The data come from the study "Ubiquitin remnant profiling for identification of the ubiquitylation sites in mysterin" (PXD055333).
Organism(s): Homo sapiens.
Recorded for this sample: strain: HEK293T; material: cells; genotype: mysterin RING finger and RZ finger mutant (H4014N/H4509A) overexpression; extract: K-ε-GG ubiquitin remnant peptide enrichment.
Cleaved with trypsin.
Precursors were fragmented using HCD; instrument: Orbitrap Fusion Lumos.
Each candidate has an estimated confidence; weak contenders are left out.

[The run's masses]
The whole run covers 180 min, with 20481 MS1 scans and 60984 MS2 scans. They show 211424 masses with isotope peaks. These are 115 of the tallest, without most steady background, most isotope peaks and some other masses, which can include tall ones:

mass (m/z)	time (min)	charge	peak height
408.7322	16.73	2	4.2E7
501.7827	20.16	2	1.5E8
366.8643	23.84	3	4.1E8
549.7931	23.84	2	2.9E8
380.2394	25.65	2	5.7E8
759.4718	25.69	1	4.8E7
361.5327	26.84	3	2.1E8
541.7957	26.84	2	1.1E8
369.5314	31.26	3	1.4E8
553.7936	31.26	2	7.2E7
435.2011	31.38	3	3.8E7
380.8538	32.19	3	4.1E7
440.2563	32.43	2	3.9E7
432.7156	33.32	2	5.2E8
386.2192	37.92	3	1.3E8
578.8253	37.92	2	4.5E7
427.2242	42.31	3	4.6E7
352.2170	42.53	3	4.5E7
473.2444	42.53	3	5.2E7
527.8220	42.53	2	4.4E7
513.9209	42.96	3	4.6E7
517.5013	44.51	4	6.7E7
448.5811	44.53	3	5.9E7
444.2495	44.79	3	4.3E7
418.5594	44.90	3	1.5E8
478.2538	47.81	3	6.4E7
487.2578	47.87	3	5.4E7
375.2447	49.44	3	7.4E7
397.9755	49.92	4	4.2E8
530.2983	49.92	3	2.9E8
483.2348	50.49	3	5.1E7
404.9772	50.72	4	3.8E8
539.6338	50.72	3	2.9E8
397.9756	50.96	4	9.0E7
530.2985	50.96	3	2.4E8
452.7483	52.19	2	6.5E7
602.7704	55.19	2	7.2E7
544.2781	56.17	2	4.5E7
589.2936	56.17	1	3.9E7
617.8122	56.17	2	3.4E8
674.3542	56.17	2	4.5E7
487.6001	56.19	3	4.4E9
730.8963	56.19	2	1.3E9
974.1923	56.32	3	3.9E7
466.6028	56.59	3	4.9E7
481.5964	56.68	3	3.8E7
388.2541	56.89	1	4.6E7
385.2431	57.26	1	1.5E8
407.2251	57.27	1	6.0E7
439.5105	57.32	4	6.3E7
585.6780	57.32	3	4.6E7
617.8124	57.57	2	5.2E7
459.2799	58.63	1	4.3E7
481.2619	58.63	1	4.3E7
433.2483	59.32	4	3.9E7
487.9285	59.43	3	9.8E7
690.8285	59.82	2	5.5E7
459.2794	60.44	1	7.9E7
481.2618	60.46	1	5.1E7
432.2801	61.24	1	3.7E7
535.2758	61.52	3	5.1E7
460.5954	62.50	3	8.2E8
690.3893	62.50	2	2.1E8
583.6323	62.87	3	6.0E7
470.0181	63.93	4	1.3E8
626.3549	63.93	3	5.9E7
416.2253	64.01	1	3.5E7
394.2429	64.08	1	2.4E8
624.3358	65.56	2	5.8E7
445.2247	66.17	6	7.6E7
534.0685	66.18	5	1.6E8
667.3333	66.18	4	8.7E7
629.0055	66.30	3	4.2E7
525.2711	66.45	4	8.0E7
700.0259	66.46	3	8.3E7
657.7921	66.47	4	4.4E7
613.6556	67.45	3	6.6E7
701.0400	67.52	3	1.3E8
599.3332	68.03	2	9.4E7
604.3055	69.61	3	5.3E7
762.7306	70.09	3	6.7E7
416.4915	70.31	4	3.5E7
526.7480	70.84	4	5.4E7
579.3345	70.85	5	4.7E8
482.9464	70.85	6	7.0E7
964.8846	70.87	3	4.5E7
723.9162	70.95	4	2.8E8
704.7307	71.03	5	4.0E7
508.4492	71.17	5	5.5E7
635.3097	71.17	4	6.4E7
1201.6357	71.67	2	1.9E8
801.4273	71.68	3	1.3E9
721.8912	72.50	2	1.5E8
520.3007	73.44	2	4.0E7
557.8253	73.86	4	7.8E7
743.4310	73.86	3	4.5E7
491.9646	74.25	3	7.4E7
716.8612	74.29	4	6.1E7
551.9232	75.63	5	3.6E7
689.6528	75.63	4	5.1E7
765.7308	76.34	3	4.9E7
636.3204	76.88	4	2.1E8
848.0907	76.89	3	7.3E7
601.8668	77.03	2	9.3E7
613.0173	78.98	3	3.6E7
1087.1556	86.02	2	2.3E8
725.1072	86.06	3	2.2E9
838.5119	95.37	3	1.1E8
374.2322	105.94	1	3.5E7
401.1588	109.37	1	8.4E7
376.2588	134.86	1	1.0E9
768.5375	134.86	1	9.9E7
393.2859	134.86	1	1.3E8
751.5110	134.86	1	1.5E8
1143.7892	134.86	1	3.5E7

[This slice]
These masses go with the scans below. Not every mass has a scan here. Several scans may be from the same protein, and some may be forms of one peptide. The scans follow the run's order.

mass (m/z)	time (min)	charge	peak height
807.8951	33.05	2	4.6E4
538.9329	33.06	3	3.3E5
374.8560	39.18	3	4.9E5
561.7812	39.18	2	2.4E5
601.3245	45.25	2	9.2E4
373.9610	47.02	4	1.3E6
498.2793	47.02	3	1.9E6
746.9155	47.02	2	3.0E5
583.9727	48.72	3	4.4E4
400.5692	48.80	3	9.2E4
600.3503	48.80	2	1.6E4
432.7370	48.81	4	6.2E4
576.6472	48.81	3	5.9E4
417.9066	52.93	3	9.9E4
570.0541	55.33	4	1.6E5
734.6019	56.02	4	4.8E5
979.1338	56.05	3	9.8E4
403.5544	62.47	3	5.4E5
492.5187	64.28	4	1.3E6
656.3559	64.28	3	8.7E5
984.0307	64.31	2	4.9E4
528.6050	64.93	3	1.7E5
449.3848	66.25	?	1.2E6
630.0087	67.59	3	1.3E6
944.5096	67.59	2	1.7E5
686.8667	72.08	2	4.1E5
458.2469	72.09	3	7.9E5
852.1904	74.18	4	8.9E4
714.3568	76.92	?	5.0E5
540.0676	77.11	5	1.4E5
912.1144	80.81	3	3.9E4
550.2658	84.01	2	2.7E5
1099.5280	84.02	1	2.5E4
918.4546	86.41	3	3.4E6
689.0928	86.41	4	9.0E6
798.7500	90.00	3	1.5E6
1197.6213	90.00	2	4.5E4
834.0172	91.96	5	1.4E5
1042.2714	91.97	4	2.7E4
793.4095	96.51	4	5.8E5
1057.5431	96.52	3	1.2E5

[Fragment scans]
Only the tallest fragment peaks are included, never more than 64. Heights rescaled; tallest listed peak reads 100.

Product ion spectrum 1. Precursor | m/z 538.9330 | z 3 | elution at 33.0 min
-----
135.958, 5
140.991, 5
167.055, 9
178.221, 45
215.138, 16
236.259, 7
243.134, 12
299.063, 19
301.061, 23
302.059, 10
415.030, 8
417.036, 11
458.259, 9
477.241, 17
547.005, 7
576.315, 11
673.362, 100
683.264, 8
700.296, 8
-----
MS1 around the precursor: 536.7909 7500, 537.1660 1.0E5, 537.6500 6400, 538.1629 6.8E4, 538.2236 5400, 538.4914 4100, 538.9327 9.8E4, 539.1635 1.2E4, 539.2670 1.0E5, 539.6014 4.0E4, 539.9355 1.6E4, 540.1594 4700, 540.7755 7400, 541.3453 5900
Rank 1: LENNDNK[GG]PVTNSR (90%)
Protein: YTH domain-containing family protein 1 (YTHDF1, Q9BYJ9) (or a close relative)
Marked peaks:
-----
135.958, 5 <unassigned>
140.991, 5 <unassigned>
167.055, 9 <unassigned>
178.221, 45 <unassigned>
215.138, 16 <a2>
236.259, 7 <unassigned>
243.134, 12 <b2>
299.063, 19 <unassigned>
301.061, 23 <unassigned>
302.059, 10 <unassigned>
415.030, 8 <unassigned>
417.036, 11 <unassigned>
458.259, 9 <y7²⁺>
477.241, 17 <y4>
547.005, 7 <unassigned>
576.315, 11 <y5>
673.362, 100 <y6>
683.264, 8 <b6-NH3>
700.296, 8 <b6>
-----

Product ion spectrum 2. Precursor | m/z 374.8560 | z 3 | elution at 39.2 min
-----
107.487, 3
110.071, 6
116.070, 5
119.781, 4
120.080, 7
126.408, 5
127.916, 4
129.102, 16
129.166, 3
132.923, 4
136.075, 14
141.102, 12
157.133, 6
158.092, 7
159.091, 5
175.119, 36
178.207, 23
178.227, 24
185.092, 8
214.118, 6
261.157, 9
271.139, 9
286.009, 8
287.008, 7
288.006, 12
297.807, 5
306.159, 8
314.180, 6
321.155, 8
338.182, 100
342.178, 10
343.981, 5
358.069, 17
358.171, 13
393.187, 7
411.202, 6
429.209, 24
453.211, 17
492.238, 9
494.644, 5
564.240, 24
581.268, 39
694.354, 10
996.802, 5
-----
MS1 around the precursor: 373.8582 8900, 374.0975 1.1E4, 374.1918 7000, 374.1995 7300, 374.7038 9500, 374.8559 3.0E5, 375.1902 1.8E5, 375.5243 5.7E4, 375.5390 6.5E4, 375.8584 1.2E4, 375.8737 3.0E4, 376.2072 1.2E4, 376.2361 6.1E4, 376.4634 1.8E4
Rank 1: DK[GG]ALQDYR (99%)
Protein: 26S proteasome regulatory subunit 10B (PSMC6, P62333)
Marked peaks:
-----
107.487, 3 <unassigned>
110.071, 6 <unassigned>
116.070, 5 <unassigned>
119.781, 4 <unassigned>
120.080, 7 <unassigned>
126.408, 5 <unassigned>
127.916, 4 <unassigned>
129.102, 16 <unassigned>
129.166, 3 <unassigned>
132.923, 4 <unassigned>
136.075, 14 <Y immonium>
141.102, 12 <unassigned>
157.133, 6 <unassigned>
158.092, 7 <y1-NH3>
159.091, 5 <unassigned>
175.119, 36 <y1>
178.207, 23 <unassigned>
178.227, 24 <unassigned>
185.092, 8 <unassigned>
214.118, 6 <unassigned>
261.157, 9 <unassigned>
271.139, 9 <unassigned>
286.009, 8 <unassigned>
287.008, 7 <unassigned>
288.006, 12 <unassigned>
297.807, 5 <unassigned>
306.159, 8 <unassigned>
314.180, 6 <int K[GG]A>
321.155, 8 <y2-NH3>
338.182, 100 <y2>
342.178, 10 <unassigned>
343.981, 5 <unassigned>
358.069, 17 <unassigned>
358.171, 13 <b2>
393.187, 7 <unassigned>
411.202, 6 <b3-H2O>
429.209, 24 <b3>
453.211, 17 <y3>
492.238, 9 <unassigned>
494.644, 5 <unassigned>
564.240, 24 <y4-NH3>
581.268, 39 <y4>
694.354, 10 <y5>
996.802, 5 <unassigned>
-----

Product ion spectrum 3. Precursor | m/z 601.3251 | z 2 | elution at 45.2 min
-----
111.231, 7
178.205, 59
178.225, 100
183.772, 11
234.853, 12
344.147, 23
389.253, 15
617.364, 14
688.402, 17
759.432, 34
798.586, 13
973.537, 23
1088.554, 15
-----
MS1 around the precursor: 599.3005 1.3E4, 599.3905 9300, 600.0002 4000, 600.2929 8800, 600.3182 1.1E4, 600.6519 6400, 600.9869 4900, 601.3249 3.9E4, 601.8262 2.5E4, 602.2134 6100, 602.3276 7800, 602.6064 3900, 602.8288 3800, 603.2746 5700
Rank 1: IDDVAALDK[GG]K (80%) or IDDVAALDKK[GG] (15%)
The site of the modification is ambiguous.
Protein: Glycogen phosphorylase, liver form (PYGL, P06737)
Marked peaks (top candidate):
-----
111.231, 7 <unassigned>
178.205, 59 <unassigned>
178.225, 100 <unassigned>
183.772, 11 <unassigned>
234.853, 12 <unassigned>
344.147, 23 <b3>
389.253, 15 <y2>
617.364, 14 <y4>
688.402, 17 <y5>
759.432, 34 <unassigned>
798.586, 13 <unassigned>
973.537, 23 <y8>
1088.554, 15 <y9>
-----

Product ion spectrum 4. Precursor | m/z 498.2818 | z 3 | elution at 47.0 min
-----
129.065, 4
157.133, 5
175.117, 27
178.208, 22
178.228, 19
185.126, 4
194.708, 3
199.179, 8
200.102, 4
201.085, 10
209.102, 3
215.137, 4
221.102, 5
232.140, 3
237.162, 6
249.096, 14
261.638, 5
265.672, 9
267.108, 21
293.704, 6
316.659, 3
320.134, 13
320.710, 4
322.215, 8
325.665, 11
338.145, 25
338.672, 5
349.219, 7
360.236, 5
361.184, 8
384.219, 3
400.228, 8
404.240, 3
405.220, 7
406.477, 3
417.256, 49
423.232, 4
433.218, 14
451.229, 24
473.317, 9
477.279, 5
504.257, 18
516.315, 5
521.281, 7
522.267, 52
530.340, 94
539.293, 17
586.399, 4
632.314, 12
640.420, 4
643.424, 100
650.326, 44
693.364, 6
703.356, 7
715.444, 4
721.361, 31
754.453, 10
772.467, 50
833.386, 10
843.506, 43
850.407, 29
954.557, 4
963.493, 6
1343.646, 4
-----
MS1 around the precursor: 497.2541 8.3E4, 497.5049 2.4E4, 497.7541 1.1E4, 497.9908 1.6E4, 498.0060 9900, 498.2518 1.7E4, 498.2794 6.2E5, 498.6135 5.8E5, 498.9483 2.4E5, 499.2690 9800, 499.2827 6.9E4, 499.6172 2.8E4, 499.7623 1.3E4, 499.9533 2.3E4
Rank 1: EHALAQAELLK[GG]R (99%)
Protein: Secretory carrier-associated membrane protein 1 (SCAMP1, O15126)
Marked peaks:
-----
129.065, 4 <unassigned>
157.133, 5 <unassigned>
175.117, 27 <y1>
178.208, 22 <unassigned>
178.228, 19 <unassigned>
185.126, 4 <unassigned>
194.708, 3 <unassigned>
199.179, 8 <unassigned>
200.102, 4 <int AQ>
201.085, 10 <int AE>
209.102, 3 <int HA>
215.137, 4 <unassigned>
221.102, 5 <unassigned>
232.140, 3 <unassigned>
237.162, 6 <unassigned>
249.096, 14 <b2-H2O>
261.638, 5 <b5²⁺>
265.672, 9 <y3²⁺>
267.108, 21 <b2>
293.704, 6 <unassigned>
316.659, 3 <b6-H2O²⁺>
320.134, 13 <b3-H2O>
320.710, 4 <unassigned>
322.215, 8 <y4²⁺>
325.665, 11 <b6²⁺>
338.145, 25 <b3>
338.672, 5 <unassigned>
349.219, 7 <unassigned>
360.236, 5 <unassigned>
361.184, 8 <b7²⁺>
384.219, 3 <unassigned>
400.228, 8 <y2-NH3>
404.240, 3 <unassigned>
405.220, 7 <unassigned>
406.477, 3 <unassigned>
417.256, 49 <y2>
423.232, 4 <a4>
433.218, 14 <b4-H2O>
451.229, 24 <b4>
473.317, 9 <unassigned>
477.279, 5 <y7-H2O²⁺>
504.257, 18 <b5-H2O>
516.315, 5 <unassigned>
521.281, 7 <unassigned>
522.267, 52 <b5>
530.340, 94 <y3>
539.293, 17 <unassigned>
586.399, 4 <unassigned>
632.314, 12 <b6-H2O>
640.420, 4 <unassigned>
643.424, 100 <y4>
650.326, 44 <b6>
693.364, 6 <a7>
703.356, 7 <b7-H2O>
715.444, 4 <unassigned>
721.361, 31 <b7>
754.453, 10 <y5-H2O>
772.467, 50 <y5>
833.386, 10 <b8-NH3>
843.506, 43 <y6>
850.407, 29 <b8>
954.557, 4 <unassigned>
963.493, 6 <b9>
1343.646, 4 <unassigned>
-----

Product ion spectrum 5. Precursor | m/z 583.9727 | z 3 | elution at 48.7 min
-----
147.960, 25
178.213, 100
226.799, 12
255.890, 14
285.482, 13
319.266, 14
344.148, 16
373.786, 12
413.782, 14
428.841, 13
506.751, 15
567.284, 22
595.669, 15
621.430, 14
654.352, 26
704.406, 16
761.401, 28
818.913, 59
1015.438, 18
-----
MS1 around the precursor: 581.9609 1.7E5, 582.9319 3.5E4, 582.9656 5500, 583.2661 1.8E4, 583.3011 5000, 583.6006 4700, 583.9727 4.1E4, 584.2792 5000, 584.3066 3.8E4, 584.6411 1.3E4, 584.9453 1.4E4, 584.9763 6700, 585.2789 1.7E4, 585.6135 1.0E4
Rank 1: IDDVAALDK[GG]KGYEAK (40%) or IDDVAALDKK[GG]GYEAK (40%) or IDDVAALDKKGYEAK[GG] (5%)
The site of the modification is ambiguous.
Protein: Glycogen phosphorylase, liver form (PYGL, P06737)
Marked peaks (top candidate):
-----
147.960, 25 <unassigned>
178.213, 100 <unassigned>
226.799, 12 <unassigned>
255.890, 14 <unassigned>
285.482, 13 <unassigned>
319.266, 14 <unassigned>
344.148, 16 <b3>
373.786, 12 <unassigned>
413.782, 14 <unassigned>
428.841, 13 <unassigned>
506.751, 15 <unassigned>
567.284, 22 <y5>
595.669, 15 <unassigned>
621.430, 14 <unassigned>
654.352, 26 <y11²⁺>
704.406, 16 <unassigned>
761.401, 28 <y13²⁺>
818.913, 59 <y14²⁺>
1015.438, 18 <unassigned>
-----

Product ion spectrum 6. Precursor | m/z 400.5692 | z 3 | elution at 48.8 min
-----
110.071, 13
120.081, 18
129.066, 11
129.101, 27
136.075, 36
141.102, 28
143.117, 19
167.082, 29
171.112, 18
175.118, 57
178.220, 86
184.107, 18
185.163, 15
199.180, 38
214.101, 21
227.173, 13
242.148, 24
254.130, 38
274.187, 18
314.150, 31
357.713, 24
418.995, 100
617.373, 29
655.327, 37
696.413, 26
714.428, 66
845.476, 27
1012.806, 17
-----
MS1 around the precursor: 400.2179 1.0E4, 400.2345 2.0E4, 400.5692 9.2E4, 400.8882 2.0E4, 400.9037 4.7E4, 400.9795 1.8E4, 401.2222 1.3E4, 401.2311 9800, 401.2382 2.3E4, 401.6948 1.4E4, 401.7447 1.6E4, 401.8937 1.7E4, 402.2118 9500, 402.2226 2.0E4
Rank 1: IIQMPTK[GG]VR (99%)
Protein: TBC1 domain family member 31 (TBC1D31, Q96DN5)
Marked peaks:
-----
110.071, 13 <unassigned>
120.081, 18 <unassigned>
129.066, 11 <unassigned>
129.101, 27 <unassigned>
136.075, 36 <unassigned>
141.102, 28 <unassigned>
143.117, 19 <unassigned>
167.082, 29 <unassigned>
171.112, 18 <unassigned>
175.118, 57 <y1>
178.220, 86 <unassigned>
184.107, 18 <unassigned>
185.163, 15 <unassigned>
199.180, 38 <a2>
214.101, 21 <unassigned>
227.173, 13 <b2>
242.148, 24 <unassigned>
254.130, 38 <unassigned>
274.187, 18 <y2>
314.150, 31 <unassigned>
357.713, 24 <y5²⁺>
418.995, 100 <unassigned>
617.373, 29 <y4>
655.327, 37 <unassigned>
696.413, 26 <y5-H2O>
714.428, 66 <y5>
845.476, 27 <y6>
1012.806, 17 <unassigned>
-----

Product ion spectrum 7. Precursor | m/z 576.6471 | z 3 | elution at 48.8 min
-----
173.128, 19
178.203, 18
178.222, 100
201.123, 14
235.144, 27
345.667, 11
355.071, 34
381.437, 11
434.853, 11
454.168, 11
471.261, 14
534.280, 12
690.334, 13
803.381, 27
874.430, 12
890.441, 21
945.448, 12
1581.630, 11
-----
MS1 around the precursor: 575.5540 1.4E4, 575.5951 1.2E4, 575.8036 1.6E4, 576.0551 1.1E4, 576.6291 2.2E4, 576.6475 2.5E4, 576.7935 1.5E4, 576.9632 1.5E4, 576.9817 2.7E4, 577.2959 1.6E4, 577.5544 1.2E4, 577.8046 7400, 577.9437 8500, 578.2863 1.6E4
Rank 1: TVIIGGK[GG]AAPGYHMAK (90%)
Protein: Glycogen phosphorylase, liver form (PYGL, P06737)
Marked peaks:
-----
173.128, 19 <a2>
178.203, 18 <unassigned>
178.222, 100 <unassigned>
201.123, 14 <b2>
235.144, 27 <unassigned>
345.667, 11 <unassigned>
355.071, 34 <unassigned>
381.437, 11 <unassigned>
434.853, 11 <unassigned>
454.168, 11 <unassigned>
471.261, 14 <unassigned>
534.280, 12 <unassigned>
690.334, 13 <unassigned>
803.381, 27 <y7>
874.430, 12 <y8>
890.441, 21 <unassigned>
945.448, 12 <y9>
1581.630, 11 <unassigned>
-----

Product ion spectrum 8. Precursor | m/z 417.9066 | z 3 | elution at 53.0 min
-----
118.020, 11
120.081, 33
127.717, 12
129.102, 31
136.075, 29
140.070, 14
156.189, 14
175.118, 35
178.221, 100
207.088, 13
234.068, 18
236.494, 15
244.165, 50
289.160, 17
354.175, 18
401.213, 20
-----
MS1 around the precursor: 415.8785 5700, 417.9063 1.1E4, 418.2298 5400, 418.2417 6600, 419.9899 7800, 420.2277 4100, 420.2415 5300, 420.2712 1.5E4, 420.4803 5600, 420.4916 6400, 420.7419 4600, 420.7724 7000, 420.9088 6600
Rank 1: unknown

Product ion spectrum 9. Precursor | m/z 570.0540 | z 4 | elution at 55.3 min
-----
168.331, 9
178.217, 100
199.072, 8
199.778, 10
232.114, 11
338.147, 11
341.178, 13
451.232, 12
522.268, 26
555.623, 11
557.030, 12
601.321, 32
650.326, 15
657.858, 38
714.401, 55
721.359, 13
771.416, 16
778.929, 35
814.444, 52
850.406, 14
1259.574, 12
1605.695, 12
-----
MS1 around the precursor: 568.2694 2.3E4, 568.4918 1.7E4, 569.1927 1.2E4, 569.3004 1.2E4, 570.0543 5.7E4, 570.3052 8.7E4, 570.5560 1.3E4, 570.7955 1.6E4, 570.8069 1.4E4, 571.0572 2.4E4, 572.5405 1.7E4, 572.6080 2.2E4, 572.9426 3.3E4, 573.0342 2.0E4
Compared with scan 4, the neutral mass is about 784.36 Da heavier. The peaks in common include that scan's b3, b4, b5, b6, b7 and b8. Shifted by that mass, divided by the ion's charge: that scan's y3²⁺ to 657.86 (y9²⁺ here), y4²⁺ to 714.40 (y10²⁺ here).
Rank 1: EHALAQAELLK[GG]RQEELER (90%)
Protein: Secretory carrier-associated membrane protein 1 (SCAMP1, O15126)
Marked peaks:
-----
168.331, 9 <unassigned>
178.217, 100 <unassigned>
199.072, 8 <unassigned>
199.778, 10 <unassigned>
232.114, 11 <unassigned>
338.147, 11 <b3>
341.178, 13 <unassigned>
451.232, 12 <b4>
522.268, 26 <b5>
555.623, 11 <unassigned>
557.030, 12 <unassigned>
601.321, 32 <y8²⁺>
650.326, 15 <b6>
657.858, 38 <y9²⁺>
714.401, 55 <y10²⁺>
721.359, 13 <b7>
771.416, 16 <unassigned>
778.929, 35 <y11²⁺>
814.444, 52 <y12²⁺>
850.406, 14 <b8>
1259.574, 12 <unassigned>
1605.695, 12 <unassigned>
-----

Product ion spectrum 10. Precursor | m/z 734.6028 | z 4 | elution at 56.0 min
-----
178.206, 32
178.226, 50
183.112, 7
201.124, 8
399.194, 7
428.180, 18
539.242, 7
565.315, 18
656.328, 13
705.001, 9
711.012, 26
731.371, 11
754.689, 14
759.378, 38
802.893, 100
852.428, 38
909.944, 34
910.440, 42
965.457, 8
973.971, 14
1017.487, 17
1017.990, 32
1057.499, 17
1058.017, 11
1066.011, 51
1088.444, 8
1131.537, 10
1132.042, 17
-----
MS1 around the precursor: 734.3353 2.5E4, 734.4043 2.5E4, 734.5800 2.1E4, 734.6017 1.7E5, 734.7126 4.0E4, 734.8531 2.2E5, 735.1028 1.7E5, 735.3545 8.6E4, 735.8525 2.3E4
Rank 1: VTESASVMPSQDVSGSEDTFPNK[GG]RPR (90%)
Protein: DNA-dependent metalloprotease SPRTN (SPRTN, Q9H040)
Marked peaks:
-----
178.206, 32 <unassigned>
178.226, 50 <unassigned>
183.112, 7 <b2-H2O>
201.124, 8 <b2>
399.194, 7 <unassigned>
428.180, 18 <int PSQD>
539.242, 7 <unassigned>
565.315, 18 <y8²⁺>
656.328, 13 <b7-H2O>
705.001, 9 <unassigned>
711.012, 26 <y18³⁺>
731.371, 11 <unassigned>
754.689, 14 <y19³⁺>
759.378, 38 <y12²⁺>
802.893, 100 <y13²⁺>
852.428, 38 <y14²⁺>
909.944, 34 <y15²⁺>
910.440, 42 <y15²⁺ M+1>
965.457, 8 <y16-NH3²⁺>
973.971, 14 <y16²⁺>
1017.487, 17 <y17²⁺>
1017.990, 32 <y17²⁺ M+1>
1057.499, 17 <y18-NH3²⁺>
1058.017, 11 <unassigned>
1066.011, 51 <y18²⁺>
1088.444, 8 <unassigned>
1131.537, 10 <y19²⁺>
1132.042, 17 <y19²⁺ M+1>
-----

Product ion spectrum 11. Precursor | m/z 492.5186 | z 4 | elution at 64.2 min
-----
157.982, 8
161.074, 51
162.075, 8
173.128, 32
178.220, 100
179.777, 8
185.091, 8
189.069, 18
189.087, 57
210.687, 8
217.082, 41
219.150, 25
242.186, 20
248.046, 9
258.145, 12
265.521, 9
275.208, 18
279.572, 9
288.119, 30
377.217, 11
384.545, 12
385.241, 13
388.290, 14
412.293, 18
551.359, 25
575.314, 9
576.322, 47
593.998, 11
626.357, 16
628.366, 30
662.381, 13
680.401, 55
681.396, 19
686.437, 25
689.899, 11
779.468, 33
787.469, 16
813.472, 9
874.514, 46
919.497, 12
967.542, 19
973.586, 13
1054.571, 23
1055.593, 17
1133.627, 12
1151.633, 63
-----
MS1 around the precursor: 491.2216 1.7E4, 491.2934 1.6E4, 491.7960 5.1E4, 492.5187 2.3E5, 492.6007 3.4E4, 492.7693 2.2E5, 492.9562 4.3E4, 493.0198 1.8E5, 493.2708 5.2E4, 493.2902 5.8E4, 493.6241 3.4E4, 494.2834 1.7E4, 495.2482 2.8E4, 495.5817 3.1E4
Rank 1: GMSEALKVPSSTVEYLKK (99%)
Protein: Mth938 domain-containing protein (AAMDC, Q9H7C9)
Marked peaks:
-----
157.982, 8 <unassigned>
161.074, 51 <a2>
162.075, 8 <a2 M+1>
173.128, 32 <unassigned>
178.220, 100 <unassigned>
179.777, 8 <unassigned>
185.091, 8 <int PS>
189.069, 18 <b2>
189.087, 57 <int ST>
210.687, 8 <unassigned>
217.082, 41 <int SE>
219.150, 25 <unassigned>
242.186, 20 <int LK>
248.046, 9 <unassigned>
258.145, 12 <unassigned>
265.521, 9 <unassigned>
275.208, 18 <y2>
279.572, 9 <unassigned>
288.119, 30 <int SEA>
377.217, 11 <unassigned>
384.545, 12 <y10³⁺>
385.241, 13 <unassigned>
388.290, 14 <y3>
412.293, 18 <int ALKV>
551.359, 25 <y4>
575.314, 9 <unassigned>
576.322, 47 <y10²⁺>
593.998, 11 <unassigned>
626.357, 16 <unassigned>
628.366, 30 <unassigned>
662.381, 13 <y5-H2O>
680.401, 55 <y5>
681.396, 19 <y12-NH3²⁺>
686.437, 25 <unassigned>
689.899, 11 <y12²⁺>
779.468, 33 <y6>
787.469, 16 <unassigned>
813.472, 9 <unassigned>
874.514, 46 <unassigned>
919.497, 12 <unassigned>
967.542, 19 <y8>
973.586, 13 <unassigned>
1054.571, 23 <y9>
1055.593, 17 <unassigned>
1133.627, 12 <y10-H2O>
1151.633, 63 <y10>
-----

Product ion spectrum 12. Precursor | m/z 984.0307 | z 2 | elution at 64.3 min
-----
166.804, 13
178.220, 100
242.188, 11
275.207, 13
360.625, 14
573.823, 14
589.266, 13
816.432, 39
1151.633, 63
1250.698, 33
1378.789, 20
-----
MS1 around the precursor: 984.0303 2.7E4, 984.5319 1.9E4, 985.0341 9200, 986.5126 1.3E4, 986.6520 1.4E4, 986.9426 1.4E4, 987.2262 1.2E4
Rank 1: GMSEALKVPSSTVEYLKK (60%)
Protein: Mth938 domain-containing protein (AAMDC, Q9H7C9), if the peptide is right
Marked peaks:
-----
166.804, 13 <unassigned>
178.220, 100 <unassigned>
242.188, 11 <int LK>
275.207, 13 <y2>
360.625, 14 <unassigned>
573.823, 14 <unassigned>
589.266, 13 <b6>
816.432, 39 <b8>
1151.633, 63 <y10>
1250.698, 33 <y11>
1378.789, 20 <y12>
-----

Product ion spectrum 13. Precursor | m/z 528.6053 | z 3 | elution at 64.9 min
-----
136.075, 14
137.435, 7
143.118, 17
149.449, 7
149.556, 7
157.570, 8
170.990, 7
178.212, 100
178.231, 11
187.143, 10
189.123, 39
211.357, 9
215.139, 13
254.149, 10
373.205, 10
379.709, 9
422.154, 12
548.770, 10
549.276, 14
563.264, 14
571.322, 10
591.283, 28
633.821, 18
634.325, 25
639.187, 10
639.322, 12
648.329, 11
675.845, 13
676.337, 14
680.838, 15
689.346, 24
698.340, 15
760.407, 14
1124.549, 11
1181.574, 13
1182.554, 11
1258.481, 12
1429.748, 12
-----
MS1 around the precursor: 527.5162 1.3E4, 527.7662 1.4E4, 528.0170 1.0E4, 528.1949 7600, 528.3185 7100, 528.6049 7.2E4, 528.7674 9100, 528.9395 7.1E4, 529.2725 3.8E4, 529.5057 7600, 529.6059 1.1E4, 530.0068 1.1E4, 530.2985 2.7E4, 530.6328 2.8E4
Rank 1: KNK[GG]FQC[Carbamidomethyl]GFGLTIG (45%) or K[GG]NKFQC[Carbamidomethyl]GFGLTIG (45%)
The site of the modification is ambiguous.
Protein: Mitochondrial import receptor subunit TOM40 homolog (TOMM40, O96008)
Marked peaks (top candidate):
-----
136.075, 14 <unassigned>
137.435, 7 <unassigned>
143.118, 17 <unassigned>
149.449, 7 <unassigned>
149.556, 7 <unassigned>
157.570, 8 <unassigned>
170.990, 7 <unassigned>
178.212, 100 <unassigned>
178.231, 11 <unassigned>
187.143, 10 <unassigned>
189.123, 39 <y2>
211.357, 9 <unassigned>
215.139, 13 <unassigned>
254.149, 10 <unassigned>
373.205, 10 <unassigned>
379.709, 9 <unassigned>
422.154, 12 <unassigned>
548.770, 10 <unassigned>
549.276, 14 <unassigned>
563.264, 14 <unassigned>
571.322, 10 <unassigned>
591.283, 28 <b9²⁺>
633.821, 18 <unassigned>
634.325, 25 <unassigned>
639.187, 10 <unassigned>
639.322, 12 <unassigned>
648.329, 11 <unassigned>
675.845, 13 <unassigned>
676.337, 14 <unassigned>
680.838, 15 <unassigned>
689.346, 24 <b11-H2O²⁺>
698.340, 15 <b11²⁺>
760.407, 14 <b5>
1124.549, 11 <b8>
1181.574, 13 <b9>
1182.554, 11 <unassigned>
1258.481, 12 <unassigned>
1429.748, 12 <unassigned>
-----

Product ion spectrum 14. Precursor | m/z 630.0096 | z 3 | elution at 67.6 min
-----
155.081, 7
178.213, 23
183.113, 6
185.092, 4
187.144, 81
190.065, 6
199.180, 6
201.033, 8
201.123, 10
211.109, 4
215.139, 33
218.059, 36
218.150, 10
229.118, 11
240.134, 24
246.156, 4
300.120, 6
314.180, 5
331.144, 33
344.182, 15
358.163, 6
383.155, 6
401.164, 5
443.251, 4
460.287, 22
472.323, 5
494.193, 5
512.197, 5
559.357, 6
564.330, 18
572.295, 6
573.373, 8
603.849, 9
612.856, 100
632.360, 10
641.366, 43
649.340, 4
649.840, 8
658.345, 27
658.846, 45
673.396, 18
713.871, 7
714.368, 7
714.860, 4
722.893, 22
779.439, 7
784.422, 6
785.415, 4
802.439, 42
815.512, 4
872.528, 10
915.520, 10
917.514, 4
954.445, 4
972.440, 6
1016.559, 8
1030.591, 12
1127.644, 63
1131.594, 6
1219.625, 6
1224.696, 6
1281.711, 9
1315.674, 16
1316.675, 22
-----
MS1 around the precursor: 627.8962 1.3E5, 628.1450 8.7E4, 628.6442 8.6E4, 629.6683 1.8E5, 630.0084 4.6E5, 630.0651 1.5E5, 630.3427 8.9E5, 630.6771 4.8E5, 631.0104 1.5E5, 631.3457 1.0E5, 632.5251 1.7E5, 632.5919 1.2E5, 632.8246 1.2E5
Rank 1: GC[Carbamidomethyl]LLYGPPGTGK[GG]TLLAR (99%)
Protein: 26S proteasome regulatory subunit 10B (PSMC6, P62333)
Marked peaks:
-----
155.081, 7 <int GP>
178.213, 23 <unassigned>
183.113, 6 <unassigned>
185.092, 4 <unassigned>
187.144, 81 <int TL-CO>
190.065, 6 <a2>
199.180, 6 <unassigned>
201.033, 8 <unassigned>
201.123, 10 <unassigned>
211.109, 4 <unassigned>
215.139, 33 <int TL>
218.059, 36 <b2>
218.150, 10 <unassigned>
229.118, 11 <unassigned>
240.134, 24 <unassigned>
246.156, 4 <y2>
300.120, 6 <unassigned>
314.180, 5 <unassigned>
331.144, 33 <b3>
344.182, 15 <unassigned>
358.163, 6 <unassigned>
383.155, 6 <unassigned>
401.164, 5 <unassigned>
443.251, 4 <unassigned>
460.287, 22 <unassigned>
472.323, 5 <y4>
494.193, 5 <unassigned>
512.197, 5 <unassigned>
559.357, 6 <unassigned>
564.330, 18 <y10²⁺>
572.295, 6 <unassigned>
573.373, 8 <y5>
603.849, 9 <y11-H2O²⁺>
612.856, 100 <y11²⁺>
632.360, 10 <y12-H2O²⁺>
641.366, 43 <y12²⁺>
649.340, 4 <unassigned>
649.840, 8 <unassigned>
658.345, 27 <unassigned>
658.846, 45 <unassigned>
673.396, 18 <unassigned>
713.871, 7 <unassigned>
714.368, 7 <unassigned>
714.860, 4 <unassigned>
722.893, 22 <y13²⁺>
779.439, 7 <y14²⁺>
784.422, 6 <unassigned>
785.415, 4 <unassigned>
802.439, 42 <unassigned>
815.512, 4 <y6>
872.528, 10 <y7>
915.520, 10 <unassigned>
917.514, 4 <unassigned>
954.445, 4 <unassigned>
972.440, 6 <unassigned>
1016.559, 8 <unassigned>
1030.591, 12 <y9>
1127.644, 63 <y10>
1131.594, 6 <unassigned>
1219.625, 6 <unassigned>
1224.696, 6 <y11>
1281.711, 9 <y12>
1315.674, 16 <unassigned>
1316.675, 22 <unassigned>
-----

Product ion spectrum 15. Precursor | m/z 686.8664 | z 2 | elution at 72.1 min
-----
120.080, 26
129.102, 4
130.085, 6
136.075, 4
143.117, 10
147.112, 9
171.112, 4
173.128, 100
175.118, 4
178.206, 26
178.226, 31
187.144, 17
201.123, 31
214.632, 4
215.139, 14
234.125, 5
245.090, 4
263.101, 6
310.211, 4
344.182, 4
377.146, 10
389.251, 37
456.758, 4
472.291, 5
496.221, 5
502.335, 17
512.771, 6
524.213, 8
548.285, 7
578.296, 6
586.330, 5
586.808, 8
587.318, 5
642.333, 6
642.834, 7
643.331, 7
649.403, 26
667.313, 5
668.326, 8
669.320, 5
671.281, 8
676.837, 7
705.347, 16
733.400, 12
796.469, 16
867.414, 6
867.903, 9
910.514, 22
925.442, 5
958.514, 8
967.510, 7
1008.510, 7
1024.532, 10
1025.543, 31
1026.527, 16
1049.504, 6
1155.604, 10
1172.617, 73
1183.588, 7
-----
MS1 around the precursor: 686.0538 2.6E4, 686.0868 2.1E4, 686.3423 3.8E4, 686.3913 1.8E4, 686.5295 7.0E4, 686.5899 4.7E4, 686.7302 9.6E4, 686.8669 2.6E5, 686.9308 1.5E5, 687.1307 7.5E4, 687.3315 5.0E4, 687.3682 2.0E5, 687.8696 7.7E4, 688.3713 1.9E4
Rank 1: TVFDNFFIK[GG]K (99%)
Protein: DNA-dependent metalloprotease SPRTN (SPRTN, Q9H040)
Marked peaks:
-----
120.080, 26 <F immonium>
129.102, 4 <y1-H2O>
130.085, 6 <y1-NH3>
136.075, 4 <unassigned>
143.117, 10 <unassigned>
147.112, 9 <y1>
171.112, 4 <unassigned>
173.128, 100 <a2>
175.118, 4 <unassigned>
178.206, 26 <unassigned>
178.226, 31 <unassigned>
187.144, 17 <unassigned>
201.123, 31 <b2>
214.632, 4 <unassigned>
215.139, 14 <unassigned>
234.125, 5 <unassigned>
245.090, 4 <unassigned>
263.101, 6 <int FD>
310.211, 4 <unassigned>
344.182, 4 <unassigned>
377.146, 10 <int FDN>
389.251, 37 <y2>
456.758, 4 <unassigned>
472.291, 5 <unassigned>
496.221, 5 <unassigned>
502.335, 17 <y3>
512.771, 6 <unassigned>
524.213, 8 <int FDNF>
548.285, 7 <unassigned>
578.296, 6 <y8-NH3²⁺>
586.330, 5 <unassigned>
586.808, 8 <y8²⁺>
587.318, 5 <unassigned>
642.333, 6 <unassigned>
642.834, 7 <unassigned>
643.331, 7 <unassigned>
649.403, 26 <y4>
667.313, 5 <unassigned>
668.326, 8 <unassigned>
669.320, 5 <unassigned>
671.281, 8 <unassigned>
676.837, 7 <unassigned>
705.347, 16 <unassigned>
733.400, 12 <unassigned>
796.469, 16 <y5>
867.414, 6 <unassigned>
867.903, 9 <unassigned>
910.514, 22 <y6>
925.442, 5 <unassigned>
958.514, 8 <unassigned>
967.510, 7 <unassigned>
1008.510, 7 <y7-NH3>
1024.532, 10 <unassigned>
1025.543, 31 <y7>
1026.527, 16 <unassigned>
1049.504, 6 <unassigned>
1155.604, 10 <unassigned>
1172.617, 73 <y8>
1183.588, 7 <unassigned>
-----

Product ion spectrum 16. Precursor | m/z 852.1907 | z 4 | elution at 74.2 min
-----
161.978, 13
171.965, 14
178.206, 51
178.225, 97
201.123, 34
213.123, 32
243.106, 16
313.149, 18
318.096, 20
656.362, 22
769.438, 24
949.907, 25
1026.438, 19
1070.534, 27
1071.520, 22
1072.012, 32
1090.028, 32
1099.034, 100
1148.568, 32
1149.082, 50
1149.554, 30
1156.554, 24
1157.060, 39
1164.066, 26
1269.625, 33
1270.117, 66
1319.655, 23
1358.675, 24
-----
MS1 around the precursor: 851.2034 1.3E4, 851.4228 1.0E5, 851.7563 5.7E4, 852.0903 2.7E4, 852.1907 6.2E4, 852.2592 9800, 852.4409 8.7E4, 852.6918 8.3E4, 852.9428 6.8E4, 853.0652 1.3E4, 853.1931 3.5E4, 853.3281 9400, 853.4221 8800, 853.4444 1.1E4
Rank 1: VEGAVSLLVGGQVGTETLVTHGK[GG]GGPAHSEGPGPP (60%)
Protein: Rhomboid domain-containing protein 3 (RHBDD3, Q9Y3P4), if the peptide is right
Marked peaks:
-----
161.978, 13 <unassigned>
171.965, 14 <unassigned>
178.206, 51 <unassigned>
178.225, 97 <unassigned>
201.123, 34 <a2>
213.123, 32 <y2>
243.106, 16 <unassigned>
313.149, 18 <unassigned>
318.096, 20 <unassigned>
656.362, 22 <b7>
769.438, 24 <b8>
949.907, 25 <unassigned>
1026.438, 19 <unassigned>
1070.534, 27 <y21²⁺>
1071.520, 22 <unassigned>
1072.012, 32 <unassigned>
1090.028, 32 <y22-H2O²⁺>
1099.034, 100 <y22²⁺>
1148.568, 32 <y23²⁺>
1149.082, 50 <unassigned>
1149.554, 30 <unassigned>
1156.554, 24 <unassigned>
1157.060, 39 <unassigned>
1164.066, 26 <unassigned>
1269.625, 33 <y26²⁺>
1270.117, 66 <y26²⁺ M+1>
1319.655, 23 <unassigned>
1358.675, 24 <unassigned>
-----

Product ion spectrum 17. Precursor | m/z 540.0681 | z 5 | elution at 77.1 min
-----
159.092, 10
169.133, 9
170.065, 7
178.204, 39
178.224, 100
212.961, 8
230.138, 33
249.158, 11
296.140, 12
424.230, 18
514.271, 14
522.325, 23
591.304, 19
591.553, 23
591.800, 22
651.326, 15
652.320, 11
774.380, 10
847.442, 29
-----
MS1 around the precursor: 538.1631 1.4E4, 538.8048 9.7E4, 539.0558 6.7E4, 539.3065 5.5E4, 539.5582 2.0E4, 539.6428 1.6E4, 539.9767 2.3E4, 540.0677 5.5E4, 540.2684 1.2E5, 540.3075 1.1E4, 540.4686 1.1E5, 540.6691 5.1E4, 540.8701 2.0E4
Rank 1: YGNPWEK[GG]SRPEFMLPVHFYGK (60%)
Protein: Glycogen phosphorylase, liver form (PYGL, P06737), if the peptide is right
Marked peaks:
-----
159.092, 10 <W immonium>
169.133, 9 <unassigned>
170.065, 7 <unassigned>
178.204, 39 <unassigned>
178.224, 100 <unassigned>
212.961, 8 <unassigned>
230.138, 33 <unassigned>
249.158, 11 <unassigned>
296.140, 12 <unassigned>
424.230, 18 <y7²⁺>
514.271, 14 <y4>
522.325, 23 <unassigned>
591.304, 19 <unassigned>
591.553, 23 <unassigned>
591.800, 22 <unassigned>
651.326, 15 <y5>
652.320, 11 <unassigned>
774.380, 10 <unassigned>
847.442, 29 <y7>
-----

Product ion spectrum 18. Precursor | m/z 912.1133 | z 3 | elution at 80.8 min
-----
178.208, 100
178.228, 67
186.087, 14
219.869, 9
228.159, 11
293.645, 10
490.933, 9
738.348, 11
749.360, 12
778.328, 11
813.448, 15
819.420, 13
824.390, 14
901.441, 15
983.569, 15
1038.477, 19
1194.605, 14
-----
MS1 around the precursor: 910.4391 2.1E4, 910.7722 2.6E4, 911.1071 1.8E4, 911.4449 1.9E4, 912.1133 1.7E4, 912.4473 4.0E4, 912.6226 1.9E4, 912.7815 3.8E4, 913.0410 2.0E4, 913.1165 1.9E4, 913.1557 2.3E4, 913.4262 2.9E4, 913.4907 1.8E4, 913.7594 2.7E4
Rank 1: GQYPVFNQYPK[GG]FIVDYQTQER (60%)
Protein: TBC1 domain family member 31 (TBC1D31, Q96DN5), if the peptide is right
Marked peaks:
-----
178.208, 100 <unassigned>
178.228, 67 <unassigned>
186.087, 14 <b2>
219.869, 9 <unassigned>
228.159, 11 <unassigned>
293.645, 10 <unassigned>
490.933, 9 <unassigned>
738.348, 11 <unassigned>
749.360, 12 <unassigned>
778.328, 11 <unassigned>
813.448, 15 <unassigned>
819.420, 13 <y12²⁺>
824.390, 14 <y6>
901.441, 15 <unassigned>
983.569, 15 <unassigned>
1038.477, 19 <y8>
1194.605, 14 <unassigned>
-----

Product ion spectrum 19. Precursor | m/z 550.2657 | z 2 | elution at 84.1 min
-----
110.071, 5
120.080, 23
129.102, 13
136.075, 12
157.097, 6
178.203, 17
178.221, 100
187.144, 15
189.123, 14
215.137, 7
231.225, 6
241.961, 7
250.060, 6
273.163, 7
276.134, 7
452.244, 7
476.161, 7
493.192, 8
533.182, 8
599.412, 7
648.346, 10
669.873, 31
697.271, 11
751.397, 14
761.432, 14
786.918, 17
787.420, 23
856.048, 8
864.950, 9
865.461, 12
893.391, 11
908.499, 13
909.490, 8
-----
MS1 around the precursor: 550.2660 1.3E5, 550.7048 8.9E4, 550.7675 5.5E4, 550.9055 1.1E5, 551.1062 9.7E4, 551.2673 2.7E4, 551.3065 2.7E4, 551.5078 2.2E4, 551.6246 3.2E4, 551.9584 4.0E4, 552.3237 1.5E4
Rank 1: FQC[Carbamidomethyl]GFGLTIG (90%)
Protein: Mitochondrial import receptor subunit TOM40 homolog (TOMM40, O96008)
Marked peaks:
-----
110.071, 5 <unassigned>
120.080, 23 <F immonium>
129.102, 13 <unassigned>
136.075, 12 <unassigned>
157.097, 6 <unassigned>
178.203, 17 <unassigned>
178.221, 100 <unassigned>
187.144, 15 <unassigned>
189.123, 14 <y2>
215.137, 7 <unassigned>
231.225, 6 <unassigned>
241.961, 7 <unassigned>
250.060, 6 <unassigned>
273.163, 7 <unassigned>
276.134, 7 <b2>
452.244, 7 <unassigned>
476.161, 7 <b4-NH3>
493.192, 8 <b4>
533.182, 8 <unassigned>
599.412, 7 <unassigned>
648.346, 10 <unassigned>
669.873, 31 <unassigned>
697.271, 11 <b6>
751.397, 14 <unassigned>
761.432, 14 <unassigned>
786.918, 17 <unassigned>
787.420, 23 <unassigned>
856.048, 8 <unassigned>
864.950, 9 <unassigned>
865.461, 12 <unassigned>
893.391, 11 <b8-H2O>
908.499, 13 <unassigned>
909.490, 8 <unassigned>
-----

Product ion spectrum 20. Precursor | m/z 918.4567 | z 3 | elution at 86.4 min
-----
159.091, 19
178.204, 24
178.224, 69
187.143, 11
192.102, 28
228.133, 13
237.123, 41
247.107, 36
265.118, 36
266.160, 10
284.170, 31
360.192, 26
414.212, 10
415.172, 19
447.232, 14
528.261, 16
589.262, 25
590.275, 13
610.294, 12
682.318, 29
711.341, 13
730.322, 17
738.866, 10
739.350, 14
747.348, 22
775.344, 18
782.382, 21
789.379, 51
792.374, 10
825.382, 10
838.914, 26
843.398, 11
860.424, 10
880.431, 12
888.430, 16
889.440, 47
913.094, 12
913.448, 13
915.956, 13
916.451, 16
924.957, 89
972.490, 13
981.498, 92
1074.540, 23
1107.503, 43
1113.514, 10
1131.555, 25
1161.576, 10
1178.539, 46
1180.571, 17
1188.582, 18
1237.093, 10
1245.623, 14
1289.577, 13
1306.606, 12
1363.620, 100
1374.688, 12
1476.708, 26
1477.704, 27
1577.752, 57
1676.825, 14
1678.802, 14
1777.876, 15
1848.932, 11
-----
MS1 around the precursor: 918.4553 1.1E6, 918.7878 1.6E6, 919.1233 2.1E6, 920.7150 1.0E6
Rank 1: YTLNNWLATVTLGQAGMHATYYHK (99%)
Protein: Mitochondrial import receptor subunit TOM40 homolog (TOMM40, O96008)
Marked peaks:
-----
159.091, 19 <W immonium>
178.204, 24 <unassigned>
178.224, 69 <unassigned>
187.143, 11 <unassigned>
192.102, 28 <unassigned>
228.133, 13 <int LN>
237.123, 41 <a2>
247.107, 36 <b2-H2O>
265.118, 36 <b2>
266.160, 10 <y2-H2O>
284.170, 31 <y2>
360.192, 26 <b3-H2O>
414.212, 10 <int NWL>
415.172, 19 <int NNW>
447.232, 14 <y3>
528.261, 16 <unassigned>
589.262, 25 <b5-NH3>
590.275, 13 <unassigned>
610.294, 12 <y4>
682.318, 29 <y12²⁺>
711.341, 13 <y5>
730.322, 17 <unassigned>
738.866, 10 <y13²⁺>
739.350, 14 <unassigned>
747.348, 22 <unassigned>
775.344, 18 <b6-NH3>
782.382, 21 <y6>
789.379, 51 <y14²⁺>
792.374, 10 <b6>
825.382, 10 <unassigned>
838.914, 26 <y15²⁺>
843.398, 11 <unassigned>
860.424, 10 <unassigned>
880.431, 12 <y16-H2O²⁺>
888.430, 16 <b7-NH3>
889.440, 47 <y16²⁺>
913.094, 12 <unassigned>
913.448, 13 <unassigned>
915.956, 13 <y17-H2O²⁺>
916.451, 16 <y17-NH3²⁺>
924.957, 89 <y17²⁺>
972.490, 13 <y18-H2O²⁺>
981.498, 92 <y18²⁺>
1074.540, 23 <y19²⁺>
1107.503, 43 <y9>
1113.514, 10 <unassigned>
1131.555, 25 <y20²⁺>
1161.576, 10 <unassigned>
1178.539, 46 <y10>
1180.571, 17 <unassigned>
1188.582, 18 <y21²⁺>
1237.093, 10 <unassigned>
1245.623, 14 <unassigned>
1289.577, 13 <y11-NH3>
1306.606, 12 <y11>
1363.620, 100 <y12>
1374.688, 12 <unassigned>
1476.708, 26 <y13>
1477.704, 27 <y13 M+1>
1577.752, 57 <y14>
1676.825, 14 <y15>
1678.802, 14 <unassigned>
1777.876, 15 <y16>
1848.932, 11 <unassigned>
-----

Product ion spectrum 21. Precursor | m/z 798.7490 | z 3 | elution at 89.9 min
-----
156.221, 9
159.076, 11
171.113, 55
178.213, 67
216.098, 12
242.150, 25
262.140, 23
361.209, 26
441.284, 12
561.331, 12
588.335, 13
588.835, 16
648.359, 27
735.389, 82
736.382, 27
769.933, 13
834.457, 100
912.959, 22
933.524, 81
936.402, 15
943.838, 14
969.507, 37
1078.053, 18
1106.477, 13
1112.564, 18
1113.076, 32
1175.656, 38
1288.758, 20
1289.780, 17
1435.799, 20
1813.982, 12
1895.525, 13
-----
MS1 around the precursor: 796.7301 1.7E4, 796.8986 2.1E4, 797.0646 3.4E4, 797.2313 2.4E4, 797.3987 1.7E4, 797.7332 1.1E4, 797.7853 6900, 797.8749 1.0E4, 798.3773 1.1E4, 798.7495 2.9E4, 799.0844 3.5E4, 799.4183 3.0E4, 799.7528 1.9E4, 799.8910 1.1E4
Rank 1: AVASQLDC[Carbamidomethyl]NFLK[GG]VVSSSIVDK (99%)
Protein: 26S proteasome regulatory subunit 10B (PSMC6, P62333)
Marked peaks:
-----
156.221, 9 <unassigned>
159.076, 11 <int AS>
171.113, 55 <b2>
178.213, 67 <unassigned>
216.098, 12 <int SQ>
242.150, 25 <b3>
262.140, 23 <y2>
361.209, 26 <y3>
441.284, 12 <int K[GG]VV>
561.331, 12 <y5>
588.335, 13 <y10²⁺>
588.835, 16 <y10²⁺ M+1>
648.359, 27 <y6>
735.389, 82 <y7>
736.382, 27 <unassigned>
769.933, 13 <unassigned>
834.457, 100 <y8>
912.959, 22 <y15²⁺>
933.524, 81 <y9>
936.402, 15 <unassigned>
943.838, 14 <unassigned>
969.507, 37 <y16²⁺>
1078.053, 18 <unassigned>
1106.477, 13 <b10>
1112.564, 18 <y19²⁺>
1113.076, 32 <unassigned>
1175.656, 38 <y10>
1288.758, 20 <y11>
1289.780, 17 <unassigned>
1435.799, 20 <y12>
1813.982, 12 <unassigned>
1895.525, 13 <unassigned>
-----

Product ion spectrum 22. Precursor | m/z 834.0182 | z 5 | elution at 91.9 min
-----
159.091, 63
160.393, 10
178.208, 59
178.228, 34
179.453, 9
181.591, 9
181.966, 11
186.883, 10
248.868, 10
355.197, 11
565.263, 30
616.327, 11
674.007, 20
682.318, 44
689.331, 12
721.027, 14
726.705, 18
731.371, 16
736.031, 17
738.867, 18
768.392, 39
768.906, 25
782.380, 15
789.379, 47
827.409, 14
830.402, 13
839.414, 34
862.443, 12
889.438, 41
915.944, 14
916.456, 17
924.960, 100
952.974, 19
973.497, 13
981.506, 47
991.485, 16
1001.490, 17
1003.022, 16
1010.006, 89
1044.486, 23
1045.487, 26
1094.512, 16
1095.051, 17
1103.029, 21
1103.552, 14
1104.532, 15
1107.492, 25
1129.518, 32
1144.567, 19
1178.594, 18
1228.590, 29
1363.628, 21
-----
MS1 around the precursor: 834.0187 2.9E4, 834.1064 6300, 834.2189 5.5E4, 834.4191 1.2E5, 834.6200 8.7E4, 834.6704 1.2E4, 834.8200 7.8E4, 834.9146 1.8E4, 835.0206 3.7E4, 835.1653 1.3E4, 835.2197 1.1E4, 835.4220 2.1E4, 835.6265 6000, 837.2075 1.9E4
Against scan 20, the neutral mass is about 1412.71 Da heavier. The peaks in common include scan 20's y9, y12, y12²⁺, y13²⁺, y14²⁺, y16²⁺, y17²⁺ and y18²⁺.
Rank 1: RPGEEGTVMSLAGKYTLNNWLATVTLGQAGMHATYYHK (90%)
Protein: Mitochondrial import receptor subunit TOM40 homolog (TOMM40, O96008)
Marked peaks:
-----
159.091, 63 <W immonium>
160.393, 10 <unassigned>
178.208, 59 <unassigned>
178.228, 34 <unassigned>
179.453, 9 <unassigned>
181.591, 9 <unassigned>
181.966, 11 <unassigned>
186.883, 10 <unassigned>
248.868, 10 <unassigned>
355.197, 11 <unassigned>
565.263, 30 <unassigned>
616.327, 11 <unassigned>
674.007, 20 <unassigned>
682.318, 44 <y12²⁺>
689.331, 12 <unassigned>
721.027, 14 <unassigned>
726.705, 18 <unassigned>
731.371, 16 <unassigned>
736.031, 17 <unassigned>
738.867, 18 <y13²⁺>
768.392, 39 <unassigned>
768.906, 25 <unassigned>
782.380, 15 <y6>
789.379, 47 <y14²⁺>
827.409, 14 <unassigned>
830.402, 13 <y22³⁺>
839.414, 34 <b16²⁺>
862.443, 12 <unassigned>
889.438, 41 <y16²⁺>
915.944, 14 <y17-H2O²⁺>
916.456, 17 <y17-NH3²⁺>
924.960, 100 <y17²⁺>
952.974, 19 <b18²⁺>
973.497, 13 <unassigned>
981.506, 47 <y18²⁺>
991.485, 16 <unassigned>
1001.490, 17 <b19-NH3²⁺>
1003.022, 16 <unassigned>
1010.006, 89 <b19²⁺>
1044.486, 23 <b10>
1045.487, 26 <b10 M+1>
1094.512, 16 <b20-NH3²⁺>
1095.051, 17 <unassigned>
1103.029, 21 <b20²⁺>
1103.552, 14 <unassigned>
1104.532, 15 <unassigned>
1107.492, 25 <y9>
1129.518, 32 <unassigned>
1144.567, 19 <unassigned>
1178.594, 18 <unassigned>
1228.590, 29 <b12>
1363.628, 21 <y12>
-----

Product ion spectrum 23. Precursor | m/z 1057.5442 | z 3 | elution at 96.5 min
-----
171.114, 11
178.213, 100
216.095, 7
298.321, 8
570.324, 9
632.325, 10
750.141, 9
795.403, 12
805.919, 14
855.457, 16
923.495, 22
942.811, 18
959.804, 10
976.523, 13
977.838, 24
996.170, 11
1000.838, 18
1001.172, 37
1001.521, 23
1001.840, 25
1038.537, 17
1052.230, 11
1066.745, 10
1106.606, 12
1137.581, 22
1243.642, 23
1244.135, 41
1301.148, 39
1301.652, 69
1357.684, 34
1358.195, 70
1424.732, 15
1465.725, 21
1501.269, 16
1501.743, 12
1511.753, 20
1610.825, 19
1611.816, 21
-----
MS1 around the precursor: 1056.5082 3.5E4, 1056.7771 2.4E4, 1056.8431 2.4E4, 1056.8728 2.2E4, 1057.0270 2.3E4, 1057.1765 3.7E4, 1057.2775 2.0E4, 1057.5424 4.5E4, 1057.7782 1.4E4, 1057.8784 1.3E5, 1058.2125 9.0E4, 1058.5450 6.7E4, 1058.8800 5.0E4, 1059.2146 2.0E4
Relative to scan 21, the neutral mass is about 776.39 Da heavier. Recurring here: scan 21's b2. Moved by the same mass: that scan's y2 to 1038.54 (y9 here), y3 to 1137.58 (y10 here), y6 to 1424.73 (y13 here), y7 to 1511.75 (y14 here), y8 to 1610.83 (y15 here).
Rank 1: AVASQLDC[Carbamidomethyl]NFLK[GG]VVSSSIVDKYIGESAR (99%)
Protein: 26S proteasome regulatory subunit 10B (PSMC6, P62333)
Marked peaks:
-----
171.114, 11 <b2>
178.213, 100 <unassigned>
216.095, 7 <unassigned>
298.321, 8 <unassigned>
570.324, 9 <b6>
632.325, 10 <y6>
750.141, 9 <unassigned>
795.403, 12 <y7>
805.919, 14 <y15²⁺>
855.457, 16 <y16²⁺>
923.495, 22 <y8>
942.811, 18 <unassigned>
959.804, 10 <unassigned>
976.523, 13 <y17²⁺>
977.838, 24 <unassigned>
996.170, 11 <unassigned>
1000.838, 18 <y26³⁺>
1001.172, 37 <y26³⁺ M+1>
1001.521, 23 <unassigned>
1001.840, 25 <unassigned>
1038.537, 17 <y9>
1052.230, 11 <unassigned>
1066.745, 10 <unassigned>
1106.606, 12 <y19²⁺>
1137.581, 22 <y10>
1243.642, 23 <y21²⁺>
1244.135, 41 <y21²⁺ M+1>
1301.148, 39 <y22²⁺>
1301.652, 69 <y22²⁺ M+1>
1357.684, 34 <y23²⁺>
1358.195, 70 <y23²⁺ M+1>
1424.732, 15 <y13>
1465.725, 21 <unassigned>
1501.269, 16 <unassigned>
1501.743, 12 <unassigned>
1511.753, 20 <y14>
1610.825, 19 <y15>
1611.816, 21 <y15 M+1>
-----

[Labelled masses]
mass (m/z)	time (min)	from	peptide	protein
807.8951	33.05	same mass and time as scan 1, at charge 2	LENNDNK[GG]PVTNSR	YTHDF1 (or a close relative)
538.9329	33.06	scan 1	LENNDNK[GG]PVTNSR	YTHDF1 (or a close relative)
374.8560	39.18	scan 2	DK[GG]ALQDYR	PSMC6
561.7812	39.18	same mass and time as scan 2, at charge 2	DK[GG]ALQDYR	PSMC6
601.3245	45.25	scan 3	IDDVAALDK[GG]K (site uncertain)	PYGL
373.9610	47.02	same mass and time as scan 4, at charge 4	EHALAQAELLK[GG]R	SCAMP1
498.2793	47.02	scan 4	EHALAQAELLK[GG]R	SCAMP1
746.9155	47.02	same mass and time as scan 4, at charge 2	EHALAQAELLK[GG]R	SCAMP1
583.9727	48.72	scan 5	IDDVAALDK[GG]KGYEAK (site uncertain)	PYGL
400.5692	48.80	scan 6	IIQMPTK[GG]VR	TBC1D31
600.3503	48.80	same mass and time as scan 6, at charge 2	IIQMPTK[GG]VR	TBC1D31
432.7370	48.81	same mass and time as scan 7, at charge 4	TVIIGGK[GG]AAPGYHMAK	PYGL
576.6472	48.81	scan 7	TVIIGGK[GG]AAPGYHMAK	PYGL
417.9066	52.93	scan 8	unknown	-
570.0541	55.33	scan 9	EHALAQAELLK[GG]RQEELER	SCAMP1
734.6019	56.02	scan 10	VTESASVMPSQDVSGSEDTFPNK[GG]RPR	SPRTN
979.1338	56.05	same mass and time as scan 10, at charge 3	VTESASVMPSQDVSGSEDTFPNK[GG]RPR	SPRTN
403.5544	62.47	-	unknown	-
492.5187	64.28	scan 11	GMSEALKVPSSTVEYLKK	AAMDC
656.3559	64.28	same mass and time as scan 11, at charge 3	GMSEALKVPSSTVEYLKK	AAMDC
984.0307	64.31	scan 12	GMSEALKVPSSTVEYLKK (uncertain)	AAMDC, if the peptide is right
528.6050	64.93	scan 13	KNK[GG]FQC[Carbamidomethyl]GFGLTIG (site uncertain)	TOMM40
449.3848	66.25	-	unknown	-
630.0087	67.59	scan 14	GC[Carbamidomethyl]LLYGPPGTGK[GG]TLLAR	PSMC6
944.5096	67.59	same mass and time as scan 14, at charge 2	GC[Carbamidomethyl]LLYGPPGTGK[GG]TLLAR	PSMC6
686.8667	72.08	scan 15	TVFDNFFIK[GG]K	SPRTN
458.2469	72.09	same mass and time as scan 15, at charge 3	TVFDNFFIK[GG]K	SPRTN
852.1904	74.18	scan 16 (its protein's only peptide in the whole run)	VEGAVSLLVGGQVGTETLVTHGK[GG]GGPAHSEGPGPP (uncertain)	RHBDD3, if the peptide is right (rests on one peptide)
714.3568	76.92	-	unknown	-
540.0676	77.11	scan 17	YGNPWEK[GG]SRPEFMLPVHFYGK (uncertain)	PYGL, if the peptide is right
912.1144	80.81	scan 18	GQYPVFNQYPK[GG]FIVDYQTQER (uncertain)	TBC1D31, if the peptide is right
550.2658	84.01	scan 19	FQC[Carbamidomethyl]GFGLTIG	TOMM40
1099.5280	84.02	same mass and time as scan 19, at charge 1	FQC[Carbamidomethyl]GFGLTIG	TOMM40
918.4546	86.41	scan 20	YTLNNWLATVTLGQAGMHATYYHK	TOMM40
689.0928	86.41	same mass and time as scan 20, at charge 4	YTLNNWLATVTLGQAGMHATYYHK	TOMM40
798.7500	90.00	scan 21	AVASQLDC[Carbamidomethyl]NFLK[GG]VVSSSIVDK	PSMC6
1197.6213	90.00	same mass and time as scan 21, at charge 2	AVASQLDC[Carbamidomethyl]NFLK[GG]VVSSSIVDK	PSMC6
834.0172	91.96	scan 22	RPGEEGTVMSLAGKYTLNNWLATVTLGQAGMHATYYHK	TOMM40
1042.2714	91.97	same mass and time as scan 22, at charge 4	RPGEEGTVMSLAGKYTLNNWLATVTLGQAGMHATYYHK	TOMM40
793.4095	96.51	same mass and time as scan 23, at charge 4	AVASQLDC[Carbamidomethyl]NFLK[GG]VVSSSIVDKYIGESAR	PSMC6
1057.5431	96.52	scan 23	AVASQLDC[Carbamidomethyl]NFLK[GG]VVSSSIVDKYIGESAR	PSMC6

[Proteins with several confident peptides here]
- Scans 2, 14, 21 and 23: 4 peptides of 26S proteasome regulatory subunit 10B (PSMC6, P62333). These scans cover residues 6-13 and 169-213 of its 389 residues.
- Scans 3, 5 and 7: 3 peptides of Glycogen phosphorylase, liver form (PYGL, P06737). These scans cover residues 603-618 and 716-730 of its 847 residues. Scan 17 may belong here too.
- Scans 4 and 9: 2 peptides of Secretory carrier-associated membrane protein 1 (SCAMP1, O15126). These scans cover residues 79-96 of its 338 residues.
- Scans 10 and 15: 2 peptides of DNA-dependent metalloprotease SPRTN (SPRTN, Q9H040). These scans cover residues 385-410 and 415-424 of its 489 residues.
- Scans 13, 19, 20 and 22: 4 peptides of Mitochondrial import receptor subunit TOM40 homolog (TOMM40, O96008). These scans cover residues 240-277 and 349-361 of its 361 residues.